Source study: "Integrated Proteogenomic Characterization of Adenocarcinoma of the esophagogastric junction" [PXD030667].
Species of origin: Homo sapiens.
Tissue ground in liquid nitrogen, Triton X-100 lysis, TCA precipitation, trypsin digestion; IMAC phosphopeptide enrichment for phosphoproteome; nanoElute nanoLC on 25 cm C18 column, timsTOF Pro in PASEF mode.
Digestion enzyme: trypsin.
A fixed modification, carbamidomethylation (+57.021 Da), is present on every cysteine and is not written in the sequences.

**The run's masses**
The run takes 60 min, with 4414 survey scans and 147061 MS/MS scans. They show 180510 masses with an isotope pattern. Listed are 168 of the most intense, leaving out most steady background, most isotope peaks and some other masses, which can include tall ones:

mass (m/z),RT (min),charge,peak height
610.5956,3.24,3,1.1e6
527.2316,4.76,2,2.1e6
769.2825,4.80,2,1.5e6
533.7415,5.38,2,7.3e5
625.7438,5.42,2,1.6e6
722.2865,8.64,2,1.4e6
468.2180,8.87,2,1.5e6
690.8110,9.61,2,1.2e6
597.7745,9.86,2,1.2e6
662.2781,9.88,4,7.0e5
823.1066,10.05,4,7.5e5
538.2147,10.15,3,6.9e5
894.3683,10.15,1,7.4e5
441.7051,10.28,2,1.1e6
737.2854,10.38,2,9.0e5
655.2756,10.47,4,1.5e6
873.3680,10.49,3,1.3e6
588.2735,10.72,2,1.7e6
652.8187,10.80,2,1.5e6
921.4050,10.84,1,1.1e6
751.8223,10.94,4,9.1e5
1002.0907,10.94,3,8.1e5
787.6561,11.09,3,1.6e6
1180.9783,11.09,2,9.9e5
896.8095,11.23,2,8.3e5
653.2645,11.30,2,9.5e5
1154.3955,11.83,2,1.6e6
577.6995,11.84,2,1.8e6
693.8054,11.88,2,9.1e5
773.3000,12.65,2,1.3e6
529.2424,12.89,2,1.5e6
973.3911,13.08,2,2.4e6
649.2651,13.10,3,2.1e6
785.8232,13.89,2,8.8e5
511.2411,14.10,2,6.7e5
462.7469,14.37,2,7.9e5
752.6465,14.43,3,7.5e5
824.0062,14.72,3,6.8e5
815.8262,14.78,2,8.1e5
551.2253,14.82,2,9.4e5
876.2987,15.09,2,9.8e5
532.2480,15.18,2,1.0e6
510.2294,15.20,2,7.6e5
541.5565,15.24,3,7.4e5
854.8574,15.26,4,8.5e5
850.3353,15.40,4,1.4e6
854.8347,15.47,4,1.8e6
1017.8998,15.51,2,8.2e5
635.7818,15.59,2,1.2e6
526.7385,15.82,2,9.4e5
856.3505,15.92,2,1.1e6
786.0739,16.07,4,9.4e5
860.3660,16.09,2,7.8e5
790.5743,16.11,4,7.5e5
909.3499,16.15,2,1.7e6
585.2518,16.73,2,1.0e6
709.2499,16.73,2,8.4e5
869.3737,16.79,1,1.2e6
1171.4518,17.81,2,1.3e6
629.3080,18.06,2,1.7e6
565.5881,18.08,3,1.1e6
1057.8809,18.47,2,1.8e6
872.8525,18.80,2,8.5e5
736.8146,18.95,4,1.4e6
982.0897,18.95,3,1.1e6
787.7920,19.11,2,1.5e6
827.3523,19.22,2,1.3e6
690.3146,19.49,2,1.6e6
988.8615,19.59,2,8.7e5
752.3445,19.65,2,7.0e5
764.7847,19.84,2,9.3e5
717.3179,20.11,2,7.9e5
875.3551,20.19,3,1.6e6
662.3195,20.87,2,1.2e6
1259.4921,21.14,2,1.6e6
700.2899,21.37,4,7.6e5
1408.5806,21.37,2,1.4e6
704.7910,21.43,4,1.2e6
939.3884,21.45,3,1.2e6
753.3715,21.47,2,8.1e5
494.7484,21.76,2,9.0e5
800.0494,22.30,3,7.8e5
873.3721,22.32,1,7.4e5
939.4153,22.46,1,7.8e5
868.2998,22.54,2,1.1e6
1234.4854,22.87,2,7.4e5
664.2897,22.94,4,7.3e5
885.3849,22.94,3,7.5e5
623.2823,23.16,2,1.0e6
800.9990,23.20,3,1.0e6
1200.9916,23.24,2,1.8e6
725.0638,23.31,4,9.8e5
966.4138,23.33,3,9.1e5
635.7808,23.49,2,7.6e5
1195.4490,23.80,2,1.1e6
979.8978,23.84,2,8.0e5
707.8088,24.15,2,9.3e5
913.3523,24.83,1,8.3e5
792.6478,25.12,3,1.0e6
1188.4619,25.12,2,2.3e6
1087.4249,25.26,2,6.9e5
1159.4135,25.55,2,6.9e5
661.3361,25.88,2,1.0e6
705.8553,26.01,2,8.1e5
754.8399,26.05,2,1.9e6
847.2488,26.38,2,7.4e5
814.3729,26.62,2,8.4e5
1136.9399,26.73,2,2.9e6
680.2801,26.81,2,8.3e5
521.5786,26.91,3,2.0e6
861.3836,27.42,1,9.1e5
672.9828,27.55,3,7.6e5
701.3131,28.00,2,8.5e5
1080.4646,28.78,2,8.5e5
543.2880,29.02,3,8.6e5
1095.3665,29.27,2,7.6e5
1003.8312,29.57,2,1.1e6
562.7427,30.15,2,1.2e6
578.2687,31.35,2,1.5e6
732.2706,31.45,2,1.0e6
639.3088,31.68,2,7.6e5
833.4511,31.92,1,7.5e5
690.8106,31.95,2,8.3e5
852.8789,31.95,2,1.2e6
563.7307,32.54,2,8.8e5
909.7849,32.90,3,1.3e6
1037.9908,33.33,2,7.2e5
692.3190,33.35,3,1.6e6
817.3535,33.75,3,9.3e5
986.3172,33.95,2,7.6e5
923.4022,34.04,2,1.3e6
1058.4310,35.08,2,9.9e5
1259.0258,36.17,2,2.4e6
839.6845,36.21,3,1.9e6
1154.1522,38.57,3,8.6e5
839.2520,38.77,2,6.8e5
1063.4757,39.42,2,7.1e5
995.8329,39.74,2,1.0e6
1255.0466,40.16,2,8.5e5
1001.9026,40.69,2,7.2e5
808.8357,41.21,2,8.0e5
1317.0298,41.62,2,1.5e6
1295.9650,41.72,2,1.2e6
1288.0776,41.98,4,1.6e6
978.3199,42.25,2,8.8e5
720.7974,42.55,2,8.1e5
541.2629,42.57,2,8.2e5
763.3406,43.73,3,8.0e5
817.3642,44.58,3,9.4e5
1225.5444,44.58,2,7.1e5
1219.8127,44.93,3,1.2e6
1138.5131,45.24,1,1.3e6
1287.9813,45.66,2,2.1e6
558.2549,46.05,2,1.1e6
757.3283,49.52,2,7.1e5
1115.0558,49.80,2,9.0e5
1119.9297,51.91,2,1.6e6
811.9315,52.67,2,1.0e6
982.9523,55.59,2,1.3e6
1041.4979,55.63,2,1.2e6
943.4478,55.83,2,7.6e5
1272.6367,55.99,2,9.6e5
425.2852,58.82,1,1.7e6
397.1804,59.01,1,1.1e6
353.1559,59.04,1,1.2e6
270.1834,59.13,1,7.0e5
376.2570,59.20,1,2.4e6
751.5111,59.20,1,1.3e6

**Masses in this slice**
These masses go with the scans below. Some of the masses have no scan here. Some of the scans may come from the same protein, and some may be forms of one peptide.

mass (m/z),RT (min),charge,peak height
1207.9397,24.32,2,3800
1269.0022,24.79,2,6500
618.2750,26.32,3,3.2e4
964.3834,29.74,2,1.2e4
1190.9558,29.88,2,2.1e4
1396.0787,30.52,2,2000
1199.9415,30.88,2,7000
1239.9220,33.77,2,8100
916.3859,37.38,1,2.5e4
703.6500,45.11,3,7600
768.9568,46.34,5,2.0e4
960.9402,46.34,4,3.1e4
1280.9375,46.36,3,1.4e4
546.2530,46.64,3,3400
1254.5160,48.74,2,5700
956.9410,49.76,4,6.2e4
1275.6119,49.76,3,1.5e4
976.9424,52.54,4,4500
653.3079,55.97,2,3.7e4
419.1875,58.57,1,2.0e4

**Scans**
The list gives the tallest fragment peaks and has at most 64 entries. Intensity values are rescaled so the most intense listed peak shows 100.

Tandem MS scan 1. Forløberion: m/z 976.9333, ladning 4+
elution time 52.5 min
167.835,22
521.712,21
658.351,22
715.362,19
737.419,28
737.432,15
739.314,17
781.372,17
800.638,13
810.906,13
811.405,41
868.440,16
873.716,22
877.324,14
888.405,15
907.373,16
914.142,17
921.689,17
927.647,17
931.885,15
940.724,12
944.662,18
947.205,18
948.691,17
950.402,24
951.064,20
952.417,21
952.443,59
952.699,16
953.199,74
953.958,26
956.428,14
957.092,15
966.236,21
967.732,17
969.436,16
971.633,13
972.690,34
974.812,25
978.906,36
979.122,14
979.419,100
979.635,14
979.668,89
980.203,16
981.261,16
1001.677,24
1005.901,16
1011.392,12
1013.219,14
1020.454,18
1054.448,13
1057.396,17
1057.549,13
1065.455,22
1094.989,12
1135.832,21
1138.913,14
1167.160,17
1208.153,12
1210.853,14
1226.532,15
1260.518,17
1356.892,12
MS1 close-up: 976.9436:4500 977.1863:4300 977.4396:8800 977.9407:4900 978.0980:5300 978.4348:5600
Call: NIS(ph)AGSLGSLLGHHHGQGAESDPHVT(ph)EPLMGGVPETR
Probability: 10%
Competing matches: NIS(ph)AGSLGSLLGHHHGQGAES(ph)DPHVTEPLMGGVPETR, probability 10%; NISAGS(ph)LGSLLGHHHGQGAESDPHVT(ph)EPLMGGVPETR, probability 5%; NISAGS(ph)LGSLLGHHHGQGAES(ph)DPHVTEPLMGGVPETR, probability 5%
The doubt is over which residue is modified.
Peak identities (best match): 658.351 is y6; 715.362 is y7; 781.372 is b15++; 950.402 is b27+++; 952.443 is precursor-H3PO4++++; 952.699 is precursor-H3PO4++++ M+1; 972.690 is precursor-NH3++++; 1020.454 is b29+++; 1094.989 is b22-NH3++; 1226.532 is y35+++

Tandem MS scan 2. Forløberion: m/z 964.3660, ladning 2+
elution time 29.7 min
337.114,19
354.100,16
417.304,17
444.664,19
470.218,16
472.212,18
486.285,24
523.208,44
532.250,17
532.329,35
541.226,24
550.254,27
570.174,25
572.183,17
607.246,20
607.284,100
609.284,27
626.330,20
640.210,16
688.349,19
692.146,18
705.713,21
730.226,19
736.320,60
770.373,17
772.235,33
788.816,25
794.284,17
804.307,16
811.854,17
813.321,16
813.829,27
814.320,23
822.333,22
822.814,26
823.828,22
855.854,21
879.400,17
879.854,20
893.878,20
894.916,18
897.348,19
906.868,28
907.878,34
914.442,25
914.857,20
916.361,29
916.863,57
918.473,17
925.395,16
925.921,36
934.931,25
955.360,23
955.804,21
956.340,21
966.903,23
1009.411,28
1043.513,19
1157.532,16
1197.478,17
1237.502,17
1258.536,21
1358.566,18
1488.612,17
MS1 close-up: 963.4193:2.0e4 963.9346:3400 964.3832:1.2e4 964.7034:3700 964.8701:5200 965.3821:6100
Call: VSSSES(ph)DFSDAEGGMQSK
Probability: 25%
Competing matches: VSSS(ph)ESDFSDAEGGMQSK, probability 25%; VSS(ph)SESDFSDAEGGMQSK, probability 20%; VS(ph)SSESDFSDAEGGMQSK, probability 15%
The doubt is over which residue is modified.
Peak identities (best match): 472.212 is b5-H2O; 532.250 is y5-H2O; 607.284 is y6; 736.320 is y7; 772.235 is b7; 822.333 is y16-H3PO4++; 955.360 is precursor-H2O++; 1009.411 is y10

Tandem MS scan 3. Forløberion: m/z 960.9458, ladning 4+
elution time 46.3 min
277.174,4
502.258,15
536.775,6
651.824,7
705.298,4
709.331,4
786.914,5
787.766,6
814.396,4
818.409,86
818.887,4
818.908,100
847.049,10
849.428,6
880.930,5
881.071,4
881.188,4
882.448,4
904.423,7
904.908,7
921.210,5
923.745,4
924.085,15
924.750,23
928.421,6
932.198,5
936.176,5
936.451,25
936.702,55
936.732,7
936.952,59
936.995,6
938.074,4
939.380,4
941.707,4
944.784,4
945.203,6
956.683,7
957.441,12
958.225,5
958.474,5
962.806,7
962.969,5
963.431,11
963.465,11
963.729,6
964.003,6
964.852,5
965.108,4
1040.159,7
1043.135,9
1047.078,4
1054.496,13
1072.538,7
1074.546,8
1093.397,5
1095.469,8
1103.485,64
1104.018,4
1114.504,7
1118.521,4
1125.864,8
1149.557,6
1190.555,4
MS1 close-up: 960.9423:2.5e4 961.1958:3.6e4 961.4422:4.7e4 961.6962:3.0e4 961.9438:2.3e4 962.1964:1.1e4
Call: NIS(ph)AGSLGSLLGHHHGQGAESDPHVTEPLM(ox)GGVPETR
Probability: 30%
Competing matches: NISAGS(ph)LGSLLGHHHGQGAESDPHVTEPLM(ox)GGVPETR, probability 20%; NISAGSLGS(ph)LLGHHHGQGAESDPHVTEPLM(ox)GGVPETR, probability 5%
The doubt is over which residue is modified.
Peak identities (best match): 502.258 is y4; 536.775 is y10++; 651.824 is y12++; 705.298 is b7-H2O; 818.409 is y15++; 818.908 is y15++ M+1; 847.049 is b25+++; 923.745 is b27+++; 936.451 is precursor-H3PO4++++; 936.702 is precursor-H3PO4++++ M+1; 936.952 is precursor-H3PO4++++ M+2; 956.683 is precursor-NH3++++; 958.474 is y9-NH3; 1040.159 is y30+++; 1054.496 is b22-H3PO4++; 1072.538 is y10; 1103.485 is b22++; 1125.864 is y33+++; 1149.557 is y34+++

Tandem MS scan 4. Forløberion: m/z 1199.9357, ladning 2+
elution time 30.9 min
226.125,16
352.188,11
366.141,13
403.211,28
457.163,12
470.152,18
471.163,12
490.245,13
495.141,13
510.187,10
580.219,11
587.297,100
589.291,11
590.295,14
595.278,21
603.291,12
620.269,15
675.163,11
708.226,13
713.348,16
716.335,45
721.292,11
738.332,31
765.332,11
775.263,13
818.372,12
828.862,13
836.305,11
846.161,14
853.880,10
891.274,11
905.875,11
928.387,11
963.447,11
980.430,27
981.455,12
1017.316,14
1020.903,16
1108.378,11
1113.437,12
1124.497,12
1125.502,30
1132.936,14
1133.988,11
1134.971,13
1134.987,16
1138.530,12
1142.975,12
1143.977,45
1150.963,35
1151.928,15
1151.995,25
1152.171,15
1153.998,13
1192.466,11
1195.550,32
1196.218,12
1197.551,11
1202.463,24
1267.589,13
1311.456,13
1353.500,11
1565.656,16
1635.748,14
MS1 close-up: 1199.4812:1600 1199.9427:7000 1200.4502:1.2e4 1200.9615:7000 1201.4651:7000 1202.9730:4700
Call: EDSCSGSDAGS(ph)AAGSTYEPSPMR
Probability: 35%
Competing matches: EDSCSGS(ph)DAGSAAGSTYEPSPMR, probability 20%; EDSCS(ph)GSDAGSAAGSTYEPSPMR, probability 15%; EDS(ph)CSGSDAGSAAGSTYEPSPMR, probability 15%
The doubt is over which residue is modified.
Peak identities (best match): 403.211 is y3; 490.245 is y4; 587.297 is y5; 716.335 is y6; 891.274 is b9-H2O; 1124.497 is y10; 1150.963 is precursor-H3PO4++; 1195.550 is y11

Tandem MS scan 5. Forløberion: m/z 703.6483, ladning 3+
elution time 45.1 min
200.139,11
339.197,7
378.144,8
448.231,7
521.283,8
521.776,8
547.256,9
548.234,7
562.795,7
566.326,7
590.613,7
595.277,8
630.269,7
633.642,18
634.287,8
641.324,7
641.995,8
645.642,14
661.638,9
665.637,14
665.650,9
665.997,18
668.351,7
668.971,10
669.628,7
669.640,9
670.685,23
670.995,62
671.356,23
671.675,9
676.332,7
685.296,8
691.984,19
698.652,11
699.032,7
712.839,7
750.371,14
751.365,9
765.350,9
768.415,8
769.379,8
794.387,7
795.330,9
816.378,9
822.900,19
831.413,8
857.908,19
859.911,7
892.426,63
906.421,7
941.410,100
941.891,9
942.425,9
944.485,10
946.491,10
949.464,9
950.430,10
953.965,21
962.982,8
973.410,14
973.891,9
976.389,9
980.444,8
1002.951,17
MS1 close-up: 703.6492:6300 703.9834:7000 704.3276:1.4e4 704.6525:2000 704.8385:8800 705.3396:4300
Call: NIS(ph)AGSLGSLLGHHHGQGAES
Probability: 40%
Competing matches: NISAGS(ph)LGSLLGHHHGQGAES, probability 25%
The doubt is over which residue is modified.
Peak identities (best match): 200.139 is a2; 548.234 is y6; 665.637 is y20+++; 670.995 is precursor-H3PO4+++; 685.296 is y7; 712.839 is b14++; 750.371 is y15++; 769.379 is b9-H3PO4; 857.908 is y18++; 892.426 is y19-H3PO4++; 941.410 is y19++; 980.444 is b10

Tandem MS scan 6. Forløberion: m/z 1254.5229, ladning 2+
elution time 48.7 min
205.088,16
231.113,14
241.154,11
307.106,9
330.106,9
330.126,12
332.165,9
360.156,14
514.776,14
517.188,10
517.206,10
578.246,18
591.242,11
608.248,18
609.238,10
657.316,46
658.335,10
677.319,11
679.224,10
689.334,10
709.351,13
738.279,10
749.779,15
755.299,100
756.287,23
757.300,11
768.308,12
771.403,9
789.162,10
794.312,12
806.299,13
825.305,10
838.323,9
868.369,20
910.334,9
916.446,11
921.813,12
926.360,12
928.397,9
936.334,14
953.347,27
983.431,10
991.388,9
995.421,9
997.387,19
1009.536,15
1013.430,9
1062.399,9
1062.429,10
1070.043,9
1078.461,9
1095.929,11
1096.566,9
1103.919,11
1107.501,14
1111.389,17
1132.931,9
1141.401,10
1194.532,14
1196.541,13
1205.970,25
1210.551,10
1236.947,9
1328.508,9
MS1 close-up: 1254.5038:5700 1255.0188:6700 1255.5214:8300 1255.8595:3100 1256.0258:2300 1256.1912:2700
Call: none found

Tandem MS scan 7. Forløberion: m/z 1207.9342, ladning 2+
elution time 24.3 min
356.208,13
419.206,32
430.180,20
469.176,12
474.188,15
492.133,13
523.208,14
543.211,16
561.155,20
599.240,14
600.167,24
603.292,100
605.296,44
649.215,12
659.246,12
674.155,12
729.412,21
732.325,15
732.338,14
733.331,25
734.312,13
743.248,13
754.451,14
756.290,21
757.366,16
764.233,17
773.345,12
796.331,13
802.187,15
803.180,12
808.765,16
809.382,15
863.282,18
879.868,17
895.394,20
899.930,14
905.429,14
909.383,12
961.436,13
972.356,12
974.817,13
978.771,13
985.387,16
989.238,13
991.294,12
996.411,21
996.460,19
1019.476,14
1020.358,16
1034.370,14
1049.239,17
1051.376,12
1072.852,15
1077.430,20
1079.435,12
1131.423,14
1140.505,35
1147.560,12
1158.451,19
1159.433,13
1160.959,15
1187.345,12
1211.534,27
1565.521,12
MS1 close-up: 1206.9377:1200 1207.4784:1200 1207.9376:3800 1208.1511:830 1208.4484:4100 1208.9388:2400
Call: EDSCSGSDAGS(ph)AAGSTYEPSPM(ox)R
Probability: 45%
Competing matches: EDSCSGS(ph)DAGSAAGSTYEPSPM(ox)R, probability 20%; EDSCS(ph)GSDAGSAAGSTYEPSPM(ox)R, probability 15%; EDS(ph)CSGSDAGSAAGSTYEPSPM(ox)R, probability 5%
The doubt is over which residue is modified.
Peak identities (best match): 419.206 is y3; 492.133 is b4; 561.155 is b5-H2O; 603.292 is y5; 732.338 is y6; 895.394 is y7; 996.460 is y8; 1019.476 is y9-CH4SO; 1140.505 is y10; 1211.534 is y11

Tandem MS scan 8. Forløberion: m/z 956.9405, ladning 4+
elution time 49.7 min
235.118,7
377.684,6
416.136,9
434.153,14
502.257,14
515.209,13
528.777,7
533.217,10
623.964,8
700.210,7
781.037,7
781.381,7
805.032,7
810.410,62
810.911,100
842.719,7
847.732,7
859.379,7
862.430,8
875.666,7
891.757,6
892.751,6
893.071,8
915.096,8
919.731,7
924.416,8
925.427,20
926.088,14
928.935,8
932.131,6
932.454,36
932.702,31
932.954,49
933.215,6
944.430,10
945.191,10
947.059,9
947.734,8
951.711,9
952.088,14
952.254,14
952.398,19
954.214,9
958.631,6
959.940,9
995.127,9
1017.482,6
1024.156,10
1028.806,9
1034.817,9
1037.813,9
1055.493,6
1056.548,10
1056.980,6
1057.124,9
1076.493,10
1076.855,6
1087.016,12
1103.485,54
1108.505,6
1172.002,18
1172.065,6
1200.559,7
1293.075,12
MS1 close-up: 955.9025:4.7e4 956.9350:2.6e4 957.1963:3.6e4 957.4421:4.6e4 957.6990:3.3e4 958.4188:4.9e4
Call: NISAGSLGSLLGHHHGQGAES(ph)DPHVTEPLMGGVPETR
Probability: 20%
Competing matches: NIS(ph)AGSLGSLLGHHHGQGAESDPHVTEPLMGGVPETR, probability 15%; NISAGS(ph)LGSLLGHHHGQGAESDPHVTEPLMGGVPETR, probability 15%; NISAGSLGS(ph)LLGHHHGQGAESDPHVTEPLMGGVPETR, probability 10%
The doubt is over which residue is modified.
Peak identities (best match): 502.257 is y4; 528.777 is y10++; 810.410 is y15++; 810.911 is y15++ M+1; 862.430 is b18++; 932.454 is precursor-H3PO4++++; 932.702 is precursor-H3PO4++++ M+1; 932.954 is precursor-H3PO4++++ M+2; 1056.548 is y10; 1103.485 is b22++; 1108.505 is b33+++

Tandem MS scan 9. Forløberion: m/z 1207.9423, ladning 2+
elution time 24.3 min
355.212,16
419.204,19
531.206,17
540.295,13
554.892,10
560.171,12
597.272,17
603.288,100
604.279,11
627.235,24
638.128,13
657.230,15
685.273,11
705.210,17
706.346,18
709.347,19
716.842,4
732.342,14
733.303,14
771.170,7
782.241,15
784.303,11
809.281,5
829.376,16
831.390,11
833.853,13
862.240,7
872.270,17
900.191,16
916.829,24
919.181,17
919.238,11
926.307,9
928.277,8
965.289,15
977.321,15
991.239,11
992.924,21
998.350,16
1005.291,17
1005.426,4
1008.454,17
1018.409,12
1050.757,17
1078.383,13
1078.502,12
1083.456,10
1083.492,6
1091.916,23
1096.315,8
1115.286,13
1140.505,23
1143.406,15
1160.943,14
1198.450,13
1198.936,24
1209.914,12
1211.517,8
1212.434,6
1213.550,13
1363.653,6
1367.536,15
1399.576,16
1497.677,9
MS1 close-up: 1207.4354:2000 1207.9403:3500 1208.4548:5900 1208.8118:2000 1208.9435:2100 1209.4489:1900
Call: EDSCSGS(ph)DAGSAAGSTYEPSPM(ox)R
Probability: 35%
Competing matches: EDSCS(ph)GSDAGSAAGSTYEPSPM(ox)R, probability 25%; EDS(ph)CSGSDAGSAAGSTYEPSPM(ox)R, probability 20%; EDSCSGSDAGS(ph)AAGSTYEPSPM(ox)R, probability 10%
The doubt is over which residue is modified.
Peak identities (best match): 355.212 is y3-CH4SO; 419.204 is y3; 597.272 is y11-H2O++; 603.288 is y5; 705.210 is b7-H3PO4; 732.342 is y6; 900.191 is b8-H2O; 1083.492 is y9; 1115.286 is b11-H2O; 1140.505 is y10; 1143.406 is y22++; 1198.936 is precursor-H2O++; 1211.517 is y11; 1497.677 is y15

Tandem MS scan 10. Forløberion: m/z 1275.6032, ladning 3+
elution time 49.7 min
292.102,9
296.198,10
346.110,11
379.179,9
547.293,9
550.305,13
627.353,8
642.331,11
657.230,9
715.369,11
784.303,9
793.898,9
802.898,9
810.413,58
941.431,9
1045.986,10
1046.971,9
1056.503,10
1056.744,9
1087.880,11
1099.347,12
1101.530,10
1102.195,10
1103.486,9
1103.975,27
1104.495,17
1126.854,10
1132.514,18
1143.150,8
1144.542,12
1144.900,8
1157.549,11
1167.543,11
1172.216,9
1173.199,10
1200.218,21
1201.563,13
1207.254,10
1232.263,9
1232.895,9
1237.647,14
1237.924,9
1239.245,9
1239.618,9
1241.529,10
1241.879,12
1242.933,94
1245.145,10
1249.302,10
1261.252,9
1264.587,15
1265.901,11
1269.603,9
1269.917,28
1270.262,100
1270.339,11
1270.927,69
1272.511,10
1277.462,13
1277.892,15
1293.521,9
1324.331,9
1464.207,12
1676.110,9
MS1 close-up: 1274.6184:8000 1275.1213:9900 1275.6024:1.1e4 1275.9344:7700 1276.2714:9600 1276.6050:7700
Call: NIS(ph)AGSLGSLLGHHHGQGAESDPHVTEPLMGGVPETR
Probability: 20%
Competing matches: NISAGS(ph)LGSLLGHHHGQGAESDPHVTEPLMGGVPETR, probability 20%; NISAGSLGS(ph)LLGHHHGQGAESDPHVTEPLMGGVPETR, probability 15%
The doubt is over which residue is modified.
Peak identities (best match): 715.369 is y7; 810.413 is y15++; 1045.986 is b21++; 1103.486 is b22++; 1132.514 is y22++; 1242.933 is precursor-H3PO4+++; 1269.603 is y24++; 1269.917 is precursor-NH3+++; 1270.262 is precursor-NH3+++ M+1

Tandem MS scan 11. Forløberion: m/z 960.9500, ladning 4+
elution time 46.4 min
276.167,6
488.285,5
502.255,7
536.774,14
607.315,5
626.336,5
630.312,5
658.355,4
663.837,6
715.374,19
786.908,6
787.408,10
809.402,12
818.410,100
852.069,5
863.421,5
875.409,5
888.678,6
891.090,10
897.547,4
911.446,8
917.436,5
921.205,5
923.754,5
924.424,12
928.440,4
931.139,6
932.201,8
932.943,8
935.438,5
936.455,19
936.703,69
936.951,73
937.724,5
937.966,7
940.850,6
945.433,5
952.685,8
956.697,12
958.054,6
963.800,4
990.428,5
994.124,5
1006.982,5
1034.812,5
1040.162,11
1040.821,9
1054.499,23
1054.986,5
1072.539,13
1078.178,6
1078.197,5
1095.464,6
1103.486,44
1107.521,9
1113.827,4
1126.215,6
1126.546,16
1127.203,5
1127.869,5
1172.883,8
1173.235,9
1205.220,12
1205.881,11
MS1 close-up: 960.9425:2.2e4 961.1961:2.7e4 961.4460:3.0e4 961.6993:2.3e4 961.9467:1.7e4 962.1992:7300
Call: NISAGS(ph)LGSLLGHHHGQGAESDPHVTEPLM(ox)GGVPETR
Probability: 30%
Competing matches: NIS(ph)AGSLGSLLGHHHGQGAESDPHVTEPLM(ox)GGVPETR, probability 30%; NISAGSLGS(ph)LLGHHHGQGAESDPHVTEPLM(ox)GGVPETR, probability 20%
The doubt is over which residue is modified.
Peak identities (best match): 276.167 is y2; 502.255 is y4; 536.774 is y10++; 658.355 is y6; 663.837 is b14-H3PO4++; 715.374 is y7; 809.402 is y15-H2O++; 818.410 is y15++; 852.069 is y24+++; 923.754 is b27+++; 936.455 is precursor-H3PO4++++; 936.703 is precursor-H3PO4++++ M+1; 936.951 is precursor-H3PO4++++ M+2; 956.697 is precursor-NH3++++; 1040.162 is y30+++; 1054.499 is b22-H3PO4++; 1072.539 is y10; 1103.486 is b22++; 1113.827 is b33+++; 1205.220 is y35+++

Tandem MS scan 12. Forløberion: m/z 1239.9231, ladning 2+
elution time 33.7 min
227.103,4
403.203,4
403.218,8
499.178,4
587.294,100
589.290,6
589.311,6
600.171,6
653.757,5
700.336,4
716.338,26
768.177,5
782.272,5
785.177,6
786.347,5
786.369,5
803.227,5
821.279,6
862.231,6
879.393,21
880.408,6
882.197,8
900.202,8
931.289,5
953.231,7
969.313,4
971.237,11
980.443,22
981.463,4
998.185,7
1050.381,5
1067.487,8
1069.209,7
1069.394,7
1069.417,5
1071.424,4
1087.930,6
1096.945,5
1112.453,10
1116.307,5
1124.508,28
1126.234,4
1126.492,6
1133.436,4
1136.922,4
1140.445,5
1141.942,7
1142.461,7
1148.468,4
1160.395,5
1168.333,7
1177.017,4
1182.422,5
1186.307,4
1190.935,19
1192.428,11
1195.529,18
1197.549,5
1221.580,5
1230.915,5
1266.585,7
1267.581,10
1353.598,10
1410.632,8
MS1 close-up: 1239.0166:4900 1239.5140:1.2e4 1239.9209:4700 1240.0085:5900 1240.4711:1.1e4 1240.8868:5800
Call: EDS(ph)CSGS(ph)DAGSAAGSTYEPSPMR
Probability: 45%
Competing matches: EDSCS(ph)GS(ph)DAGSAAGSTYEPSPMR, probability 40%; EDS(ph)CS(ph)GSDAGSAAGSTYEPSPMR, probability 15%
The doubt is over which residue is modified.
Peak identities (best match): 227.103 is int EP; 403.218 is y3; 587.294 is y5; 716.338 is y6; 785.177 is b7-H3PO4; 879.393 is y7; 900.202 is b8-H3PO4; 971.237 is b9-H3PO4; 980.443 is y8; 998.185 is b8; 1067.487 is y9; 1069.209 is b9; 1124.508 is y10; 1126.234 is b10; 1190.935 is precursor-H3PO4++; 1195.529 is y11; 1230.915 is precursor-H2O++; 1266.585 is y12; 1267.581 is y12 M+1; 1353.598 is y13; 1410.632 is y14

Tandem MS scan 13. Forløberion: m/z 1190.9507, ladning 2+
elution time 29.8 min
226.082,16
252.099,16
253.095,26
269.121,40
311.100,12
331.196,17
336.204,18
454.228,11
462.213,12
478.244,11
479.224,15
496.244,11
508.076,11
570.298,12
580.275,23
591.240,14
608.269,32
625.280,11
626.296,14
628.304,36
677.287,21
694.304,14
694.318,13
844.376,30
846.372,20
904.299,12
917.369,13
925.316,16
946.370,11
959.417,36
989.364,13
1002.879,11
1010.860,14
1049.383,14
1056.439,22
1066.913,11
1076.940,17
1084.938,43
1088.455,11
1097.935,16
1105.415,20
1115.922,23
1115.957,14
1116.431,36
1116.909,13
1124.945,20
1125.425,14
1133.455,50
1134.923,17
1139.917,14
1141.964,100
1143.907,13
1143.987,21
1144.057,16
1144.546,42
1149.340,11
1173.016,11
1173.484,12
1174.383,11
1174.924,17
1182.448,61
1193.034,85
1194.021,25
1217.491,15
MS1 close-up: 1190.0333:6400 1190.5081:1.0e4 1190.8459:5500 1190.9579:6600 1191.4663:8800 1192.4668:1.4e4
Call: NGPLNES(ph)QEDEEDSEHGTSLN
Probability: 99%
Peak identities: 252.099 is b3-NH3; 269.121 is b3; 454.228 is int PLNE; 478.244 is b5-H2O; 479.224 is b5-NH3; 496.244 is b5; 608.269 is b6-NH3; 628.304 is y6; 694.318 is b7-H3PO4; 844.376 is y8; 959.417 is y9; 1049.383 is b9; 1056.439 is y19-H3PO4++; 1084.938 is y20-H3PO4++; 1088.455 is y10; 1105.415 is y19++; 1115.922 is b20-H2O++; 1116.431 is b20-NH3++; 1124.945 is b20++; 1125.425 is y20-NH3++; 1141.964 is precursor-H3PO4++; 1182.448 is precursor-NH3++; 1217.491 is y11

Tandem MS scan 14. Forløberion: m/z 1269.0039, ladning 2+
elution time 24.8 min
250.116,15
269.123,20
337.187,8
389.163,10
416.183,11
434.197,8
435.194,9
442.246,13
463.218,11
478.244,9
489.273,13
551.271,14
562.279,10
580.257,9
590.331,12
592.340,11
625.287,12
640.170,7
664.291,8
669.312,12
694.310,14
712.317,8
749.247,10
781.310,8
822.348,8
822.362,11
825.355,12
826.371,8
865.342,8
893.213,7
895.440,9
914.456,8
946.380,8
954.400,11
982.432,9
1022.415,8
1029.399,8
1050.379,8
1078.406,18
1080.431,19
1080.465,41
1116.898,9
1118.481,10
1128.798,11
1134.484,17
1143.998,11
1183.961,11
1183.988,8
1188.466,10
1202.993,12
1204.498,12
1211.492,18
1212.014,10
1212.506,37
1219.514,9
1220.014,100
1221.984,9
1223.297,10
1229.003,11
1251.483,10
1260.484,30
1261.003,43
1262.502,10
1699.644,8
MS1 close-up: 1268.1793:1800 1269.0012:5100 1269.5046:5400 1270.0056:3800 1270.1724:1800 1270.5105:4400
Call: NGPLNESQEDEEDSEHGT(ph)SLNR
Probability: 55%
Competing matches: NGPLNESQEDEEDS(ph)EHGTSLNR, probability 30%
The doubt is over which residue is modified.
Peak identities (best match): 269.123 is b3; 478.244 is b5-H2O; 489.273 is y4; 625.287 is b6; 669.312 is int PLNESQ; 694.310 is b7-H2O; 712.317 is b7; 822.362 is b8-H2O; 895.440 is y8-H3PO4; 1029.399 is y18-H3PO4++; 1078.406 is y18++; 1080.431 is y9; 1134.484 is y20-H3PO4++; 1220.014 is precursor-H3PO4++; 1260.484 is precursor-NH3++

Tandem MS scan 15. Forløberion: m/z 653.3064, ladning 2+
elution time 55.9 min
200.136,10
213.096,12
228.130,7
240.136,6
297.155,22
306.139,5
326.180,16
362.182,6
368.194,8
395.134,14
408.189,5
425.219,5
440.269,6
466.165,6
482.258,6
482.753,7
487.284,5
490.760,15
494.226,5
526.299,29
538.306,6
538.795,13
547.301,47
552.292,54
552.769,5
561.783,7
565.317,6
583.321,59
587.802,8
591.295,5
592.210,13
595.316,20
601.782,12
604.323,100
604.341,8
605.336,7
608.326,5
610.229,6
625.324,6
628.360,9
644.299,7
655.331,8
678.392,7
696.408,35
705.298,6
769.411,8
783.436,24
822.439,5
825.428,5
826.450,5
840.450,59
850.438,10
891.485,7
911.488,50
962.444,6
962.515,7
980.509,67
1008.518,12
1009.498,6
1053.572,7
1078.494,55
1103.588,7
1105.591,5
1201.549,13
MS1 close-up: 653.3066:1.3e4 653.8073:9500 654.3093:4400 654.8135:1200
Call: NIS(ph)AGSLGSLLGH
Probability: 99%
Peak identities: 200.136 is a2; 213.096 is y2; 228.130 is b2; 297.155 is b3-H3PO4; 326.180 is y3; 368.194 is b4-H3PO4; 395.134 is b3; 425.219 is b5-H3PO4; 466.165 is b4; 490.760 is y11-H3PO4++; 526.299 is y5; 547.301 is y12-H3PO4++; 565.317 is y6-H2O; 583.321 is y6; 592.210 is b6-H2O; 604.323 is precursor-H3PO4++; 610.229 is b6; 625.324 is b7-H3PO4; 644.299 is precursor-H2O++; 678.392 is y7-H2O; 696.408 is y7; 705.298 is b7-H2O; 783.436 is y8; 822.439 is y9-H2O; 840.450 is y9; 911.488 is y10; 962.444 is b10-H2O; 980.509 is y11-H3PO4; 1078.494 is y11

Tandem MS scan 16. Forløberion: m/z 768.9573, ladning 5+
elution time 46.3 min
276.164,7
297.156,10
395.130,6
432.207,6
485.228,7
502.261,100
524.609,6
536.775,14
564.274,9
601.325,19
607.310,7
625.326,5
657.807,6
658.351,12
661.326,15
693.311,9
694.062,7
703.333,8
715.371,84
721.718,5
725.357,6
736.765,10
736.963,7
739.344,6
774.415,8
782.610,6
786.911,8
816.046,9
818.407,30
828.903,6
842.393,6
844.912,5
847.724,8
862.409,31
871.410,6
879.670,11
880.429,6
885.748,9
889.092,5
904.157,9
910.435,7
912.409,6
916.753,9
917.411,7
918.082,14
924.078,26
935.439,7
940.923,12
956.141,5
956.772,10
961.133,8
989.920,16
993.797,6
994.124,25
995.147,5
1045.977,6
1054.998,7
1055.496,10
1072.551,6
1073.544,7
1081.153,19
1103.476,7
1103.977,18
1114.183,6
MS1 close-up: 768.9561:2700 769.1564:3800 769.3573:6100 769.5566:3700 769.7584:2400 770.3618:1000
Call: NIS(ph)AGSLGSLLGHHHGQGAESDPHVTEPLM(ox)GGVPETR
Probability: 40%
Competing matches: NISAGSLGSLLGHHHGQGAES(ph)DPHVTEPLM(ox)GGVPETR, probability 25%; NISAGS(ph)LGSLLGHHHGQGAESDPHVTEPLM(ox)GGVPETR, probability 15%; NISAGSLGS(ph)LLGHHHGQGAESDPHVTEPLM(ox)GGVPETR, probability 5%
The doubt is over which residue is modified.
Peak identities (best match): 276.164 is y2; 297.156 is b3-H3PO4; 395.130 is b3; 485.228 is y4-NH3; 502.261 is y4; 536.775 is y10++; 564.274 is int PHVTE; 601.325 is y5; 625.326 is b7-H3PO4; 658.351 is y6; 661.326 is int PHVTEP; 715.371 is y7; 818.407 is y15++; 862.409 is y8; 910.435 is y17-H2O++; 916.753 is y26+++; 993.797 is b29+++; 1045.977 is b21++; 1072.551 is y10; 1103.476 is b22++

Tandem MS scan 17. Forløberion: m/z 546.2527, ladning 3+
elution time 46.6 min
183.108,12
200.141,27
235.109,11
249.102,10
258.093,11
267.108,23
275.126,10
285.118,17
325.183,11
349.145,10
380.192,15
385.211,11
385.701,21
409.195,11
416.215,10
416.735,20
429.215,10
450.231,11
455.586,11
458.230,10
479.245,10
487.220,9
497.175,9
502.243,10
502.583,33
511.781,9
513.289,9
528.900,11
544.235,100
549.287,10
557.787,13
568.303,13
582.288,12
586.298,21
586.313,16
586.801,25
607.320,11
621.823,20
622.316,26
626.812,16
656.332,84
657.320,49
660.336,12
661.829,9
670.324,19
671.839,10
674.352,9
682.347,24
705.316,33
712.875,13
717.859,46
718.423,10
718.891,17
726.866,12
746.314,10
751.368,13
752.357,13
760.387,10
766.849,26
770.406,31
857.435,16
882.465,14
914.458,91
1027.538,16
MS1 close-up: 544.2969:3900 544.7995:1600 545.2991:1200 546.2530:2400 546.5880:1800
Against scan 15, this peptide measures about 331.14 Da heavier. Shifted by that mass: scan 15's y2 to 544.235 (y5 here), y3 to 657.320 (y6 here), y5 to 857.435 (y8 here), y6 to 914.458 (y9 here), y7 to 1027.538 (y10 here).
Call: NIS(ph)AGSLGSLLGHHHG
Probability: 99%
Peak identities: 200.141 is a2; 275.126 is int HH; 385.701 is y7++; 429.215 is y8++; 487.220 is y4; 544.235 is y5; 557.787 is y11++; 586.298 is y12++; 586.801 is y12++ M+1; 621.823 is y13++; 656.332 is y14-H3PO4++; 657.320 is y6; 682.347 is b8-H3PO4; 705.316 is y14++; 712.875 is y15-H3PO4++; 770.406 is y7; 857.435 is y8; 882.465 is b10-H3PO4; 914.458 is y9; 1027.538 is y10

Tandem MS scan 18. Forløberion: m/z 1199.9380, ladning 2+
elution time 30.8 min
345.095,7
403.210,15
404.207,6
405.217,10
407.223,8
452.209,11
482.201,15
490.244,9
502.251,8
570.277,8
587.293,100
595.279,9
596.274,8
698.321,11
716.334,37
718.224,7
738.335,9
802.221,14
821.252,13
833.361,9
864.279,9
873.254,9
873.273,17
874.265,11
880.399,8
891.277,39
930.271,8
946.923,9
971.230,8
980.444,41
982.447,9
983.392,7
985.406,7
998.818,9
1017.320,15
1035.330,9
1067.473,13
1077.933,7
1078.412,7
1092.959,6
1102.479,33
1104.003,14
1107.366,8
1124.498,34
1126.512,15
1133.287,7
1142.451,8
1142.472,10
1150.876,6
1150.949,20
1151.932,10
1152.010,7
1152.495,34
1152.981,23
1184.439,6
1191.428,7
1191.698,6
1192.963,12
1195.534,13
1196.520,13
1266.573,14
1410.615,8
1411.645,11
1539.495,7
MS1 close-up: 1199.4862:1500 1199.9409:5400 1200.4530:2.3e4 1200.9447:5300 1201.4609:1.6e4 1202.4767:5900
Call: EDSCSGS(ph)DAGSAAGSTYEPSPMR
Probability: 65%
Competing matches: EDSCS(ph)GSDAGSAAGSTYEPSPMR, probability 15%; EDSCSGSDAGS(ph)AAGSTYEPSPMR, probability 10%; EDS(ph)CSGSDAGSAAGSTYEPSPMR, probability 5%
The doubt is over which residue is modified.
Peak identities (best match): 403.210 is y3; 490.244 is y4; 587.293 is y5; 698.321 is y6-H2O; 716.334 is y6; 833.361 is y17-H3PO4++; 891.277 is b9-H3PO4; 971.230 is b9-H2O; 980.444 is y8; 985.406 is y20-H3PO4++; 1035.330 is b11-H3PO4; 1067.473 is y9; 1124.498 is y10; 1150.949 is precursor-H3PO4++; 1191.428 is precursor-NH3++; 1195.534 is y11; 1266.573 is y12; 1410.615 is y14

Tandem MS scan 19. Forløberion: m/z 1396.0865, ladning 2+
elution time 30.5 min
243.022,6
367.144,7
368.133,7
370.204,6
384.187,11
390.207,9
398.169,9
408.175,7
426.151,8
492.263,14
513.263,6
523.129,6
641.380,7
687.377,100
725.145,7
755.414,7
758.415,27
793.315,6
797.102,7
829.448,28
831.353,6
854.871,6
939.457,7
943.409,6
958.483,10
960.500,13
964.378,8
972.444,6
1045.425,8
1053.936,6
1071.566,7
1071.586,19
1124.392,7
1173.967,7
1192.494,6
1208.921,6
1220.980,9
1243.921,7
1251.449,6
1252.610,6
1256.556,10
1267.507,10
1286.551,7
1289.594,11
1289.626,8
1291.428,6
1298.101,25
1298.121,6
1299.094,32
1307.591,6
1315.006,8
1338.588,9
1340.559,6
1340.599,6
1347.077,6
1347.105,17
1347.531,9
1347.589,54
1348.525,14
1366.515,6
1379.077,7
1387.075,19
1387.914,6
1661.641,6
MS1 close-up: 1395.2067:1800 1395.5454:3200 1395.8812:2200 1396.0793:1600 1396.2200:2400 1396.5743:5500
Call: IQQGEEEEKES(ph)S(ph)GEIEAAPVTGTGR
Probability: 90%
Peak identities: 370.204 is b3; 390.207 is y4; 513.263 is int PVTGTG; 687.377 is y7; 758.415 is y8; 829.448 is y9; 943.409 is b8; 958.483 is y10; 1045.425 is y19-NH3++; 1053.936 is y19++; 1071.586 is y11; 1173.967 is y21-H2O++; 1192.494 is b21-H2O++; 1220.980 is b22-H2O++; 1347.105 is precursor-H3PO4++; 1387.075 is precursor-H2O++

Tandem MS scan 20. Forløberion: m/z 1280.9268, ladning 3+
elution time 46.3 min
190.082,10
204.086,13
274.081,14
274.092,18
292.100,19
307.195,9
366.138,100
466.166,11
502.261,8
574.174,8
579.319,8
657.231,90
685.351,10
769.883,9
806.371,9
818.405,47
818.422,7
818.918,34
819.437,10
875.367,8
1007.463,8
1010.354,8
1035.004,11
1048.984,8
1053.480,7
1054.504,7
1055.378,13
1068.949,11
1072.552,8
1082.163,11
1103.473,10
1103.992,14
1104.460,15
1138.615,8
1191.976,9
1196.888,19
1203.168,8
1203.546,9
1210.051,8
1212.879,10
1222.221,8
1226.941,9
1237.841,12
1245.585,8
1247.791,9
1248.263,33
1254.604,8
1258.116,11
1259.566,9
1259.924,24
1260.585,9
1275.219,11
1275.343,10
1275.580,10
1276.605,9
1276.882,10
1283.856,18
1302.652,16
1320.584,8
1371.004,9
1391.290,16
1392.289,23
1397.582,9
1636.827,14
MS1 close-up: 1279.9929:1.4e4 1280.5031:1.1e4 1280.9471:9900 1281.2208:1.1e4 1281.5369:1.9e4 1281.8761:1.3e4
Call: NIS(ph)AGSLGSLLGHHHGQGAESDPHVTEPLM(ox)GGVPETR
Probability: 35%
Competing matches: NISAGS(ph)LGSLLGHHHGQGAESDPHVTEPLM(ox)GGVPETR, probability 10%; NISAGSLGS(ph)LLGHHHGQGAESDPHVTEPLM(ox)GGVPETR, probability 10%
The doubt is over which residue is modified.
Peak identities (best match): 466.166 is b4; 502.261 is y4; 769.883 is y14++; 818.405 is y15++; 1054.504 is b22-H3PO4++; 1072.552 is y10; 1103.473 is b22++; 1248.263 is precursor-H3PO4+++; 1302.652 is y12; 1320.584 is b26++

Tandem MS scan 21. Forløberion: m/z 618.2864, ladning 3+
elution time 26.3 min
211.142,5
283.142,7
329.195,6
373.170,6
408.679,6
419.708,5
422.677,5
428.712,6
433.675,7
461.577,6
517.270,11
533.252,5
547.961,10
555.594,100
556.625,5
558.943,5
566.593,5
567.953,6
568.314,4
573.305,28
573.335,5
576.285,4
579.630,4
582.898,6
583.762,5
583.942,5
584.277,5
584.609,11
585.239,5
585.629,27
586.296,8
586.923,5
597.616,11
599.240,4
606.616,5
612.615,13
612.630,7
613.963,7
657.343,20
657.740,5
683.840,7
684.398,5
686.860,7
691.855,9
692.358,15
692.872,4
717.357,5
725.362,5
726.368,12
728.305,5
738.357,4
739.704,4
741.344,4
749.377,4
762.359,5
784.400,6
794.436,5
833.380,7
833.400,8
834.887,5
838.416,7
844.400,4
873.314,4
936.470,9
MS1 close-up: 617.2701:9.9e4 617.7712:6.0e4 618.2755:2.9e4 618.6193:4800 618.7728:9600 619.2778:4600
Call: TSPSS(ph)PAPLPHQEATPR
Probability: 80%
Competing matches: TS(ph)PSSPAPLPHQEATPR, probability 5%
The doubt is over which residue is modified.
Peak identities (best match): 373.170 is b4; 419.708 is y7++; 555.594 is y15+++; 573.305 is y5; 584.609 is y16+++; 585.629 is precursor-H3PO4+++; 612.615 is precursor-NH3+++; 657.343 is y12++; 691.855 is y13-H3PO4++; 692.358 is y13-H3PO4++ M+1; 838.416 is y7

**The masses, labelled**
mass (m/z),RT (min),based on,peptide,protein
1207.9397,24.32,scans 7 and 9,EDSCSGSDAGS(ph)AAGSTYEPSPM(ox)R (site uncertain),HEATR6
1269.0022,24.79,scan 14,NGPLNESQEDEEDSEHGT(ph)SLNR (site uncertain),TAOK3
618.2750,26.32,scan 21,TSPSS(ph)PAPLPHQEATPR (site uncertain),SLC4A2
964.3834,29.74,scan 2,VSSSES(ph)DFSDAEGGMQSK (site uncertain),HEATR6
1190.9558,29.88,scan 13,NGPLNES(ph)QEDEEDSEHGTSLN,TAOK3
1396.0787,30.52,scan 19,IQQGEEEEKES(ph)S(ph)GEIEAAPVTGTGR,HEATR6
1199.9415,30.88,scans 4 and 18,EDSCSGS(ph)DAGSAAGSTYEPSPMR (site uncertain),HEATR6
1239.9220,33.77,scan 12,EDS(ph)CSGS(ph)DAGSAAGSTYEPSPMR (site uncertain),HEATR6
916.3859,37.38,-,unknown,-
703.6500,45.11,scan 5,NIS(ph)AGSLGSLLGHHHGQGAES (only a guess),"SLC4A2, if the peptide is right"
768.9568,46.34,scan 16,NIS(ph)AGSLGSLLGHHHGQGAESDPHVTEPLM(ox)GGVPETR (site uncertain),SLC4A2
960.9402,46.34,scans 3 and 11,NISAGS(ph)LGSLLGHHHGQGAESDPHVTEPLM(ox)GGVPETR (site uncertain),SLC4A2
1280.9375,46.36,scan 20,NIS(ph)AGSLGSLLGHHHGQGAESDPHVTEPLM(ox)GGVPETR (only a guess),"SLC4A2, if the peptide is right"
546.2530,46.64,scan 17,NIS(ph)AGSLGSLLGHHHG,SLC4A2
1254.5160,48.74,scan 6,unknown,-
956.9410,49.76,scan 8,NISAGSLGSLLGHHHGQGAES(ph)DPHVTEPLMGGVPETR (only a guess),"SLC4A2, if the peptide is right"
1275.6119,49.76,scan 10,NIS(ph)AGSLGSLLGHHHGQGAESDPHVTEPLMGGVPETR (only a guess),"SLC4A2, if the peptide is right"
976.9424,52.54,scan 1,NIS(ph)AGSLGSLLGHHHGQGAESDPHVT(ph)EPLMGGVPETR (only a guess),"SLC4A2, if the peptide is right"
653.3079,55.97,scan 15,NIS(ph)AGSLGSLLGH,SLC4A2
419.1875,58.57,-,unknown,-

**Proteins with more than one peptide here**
- Scans 2, 4, 7, 9, 12, 18 and 19: 3 peptides of HEAT repeat-containing protein 6 (HEATR6, Q6AI08). These scans cover residues 326-350, 394-411 and 666-688 of its 1181 residues.
- Scans 11, 15, 16, 17 and 21: 4 peptides of Anion exchange protein 2 (SLC4A2, P04920). These scans cover residues 169-185 and 441-477 of its 1241 residues. Scans 1, 3, 5, 8, 10 and 20 may belong here too.
- Scans 13 and 14: 2 peptides of Serine/threonine-protein kinase TAO3 (TAOK3, Q9H2K8). These scans cover residues 318-339 of its 898 residues.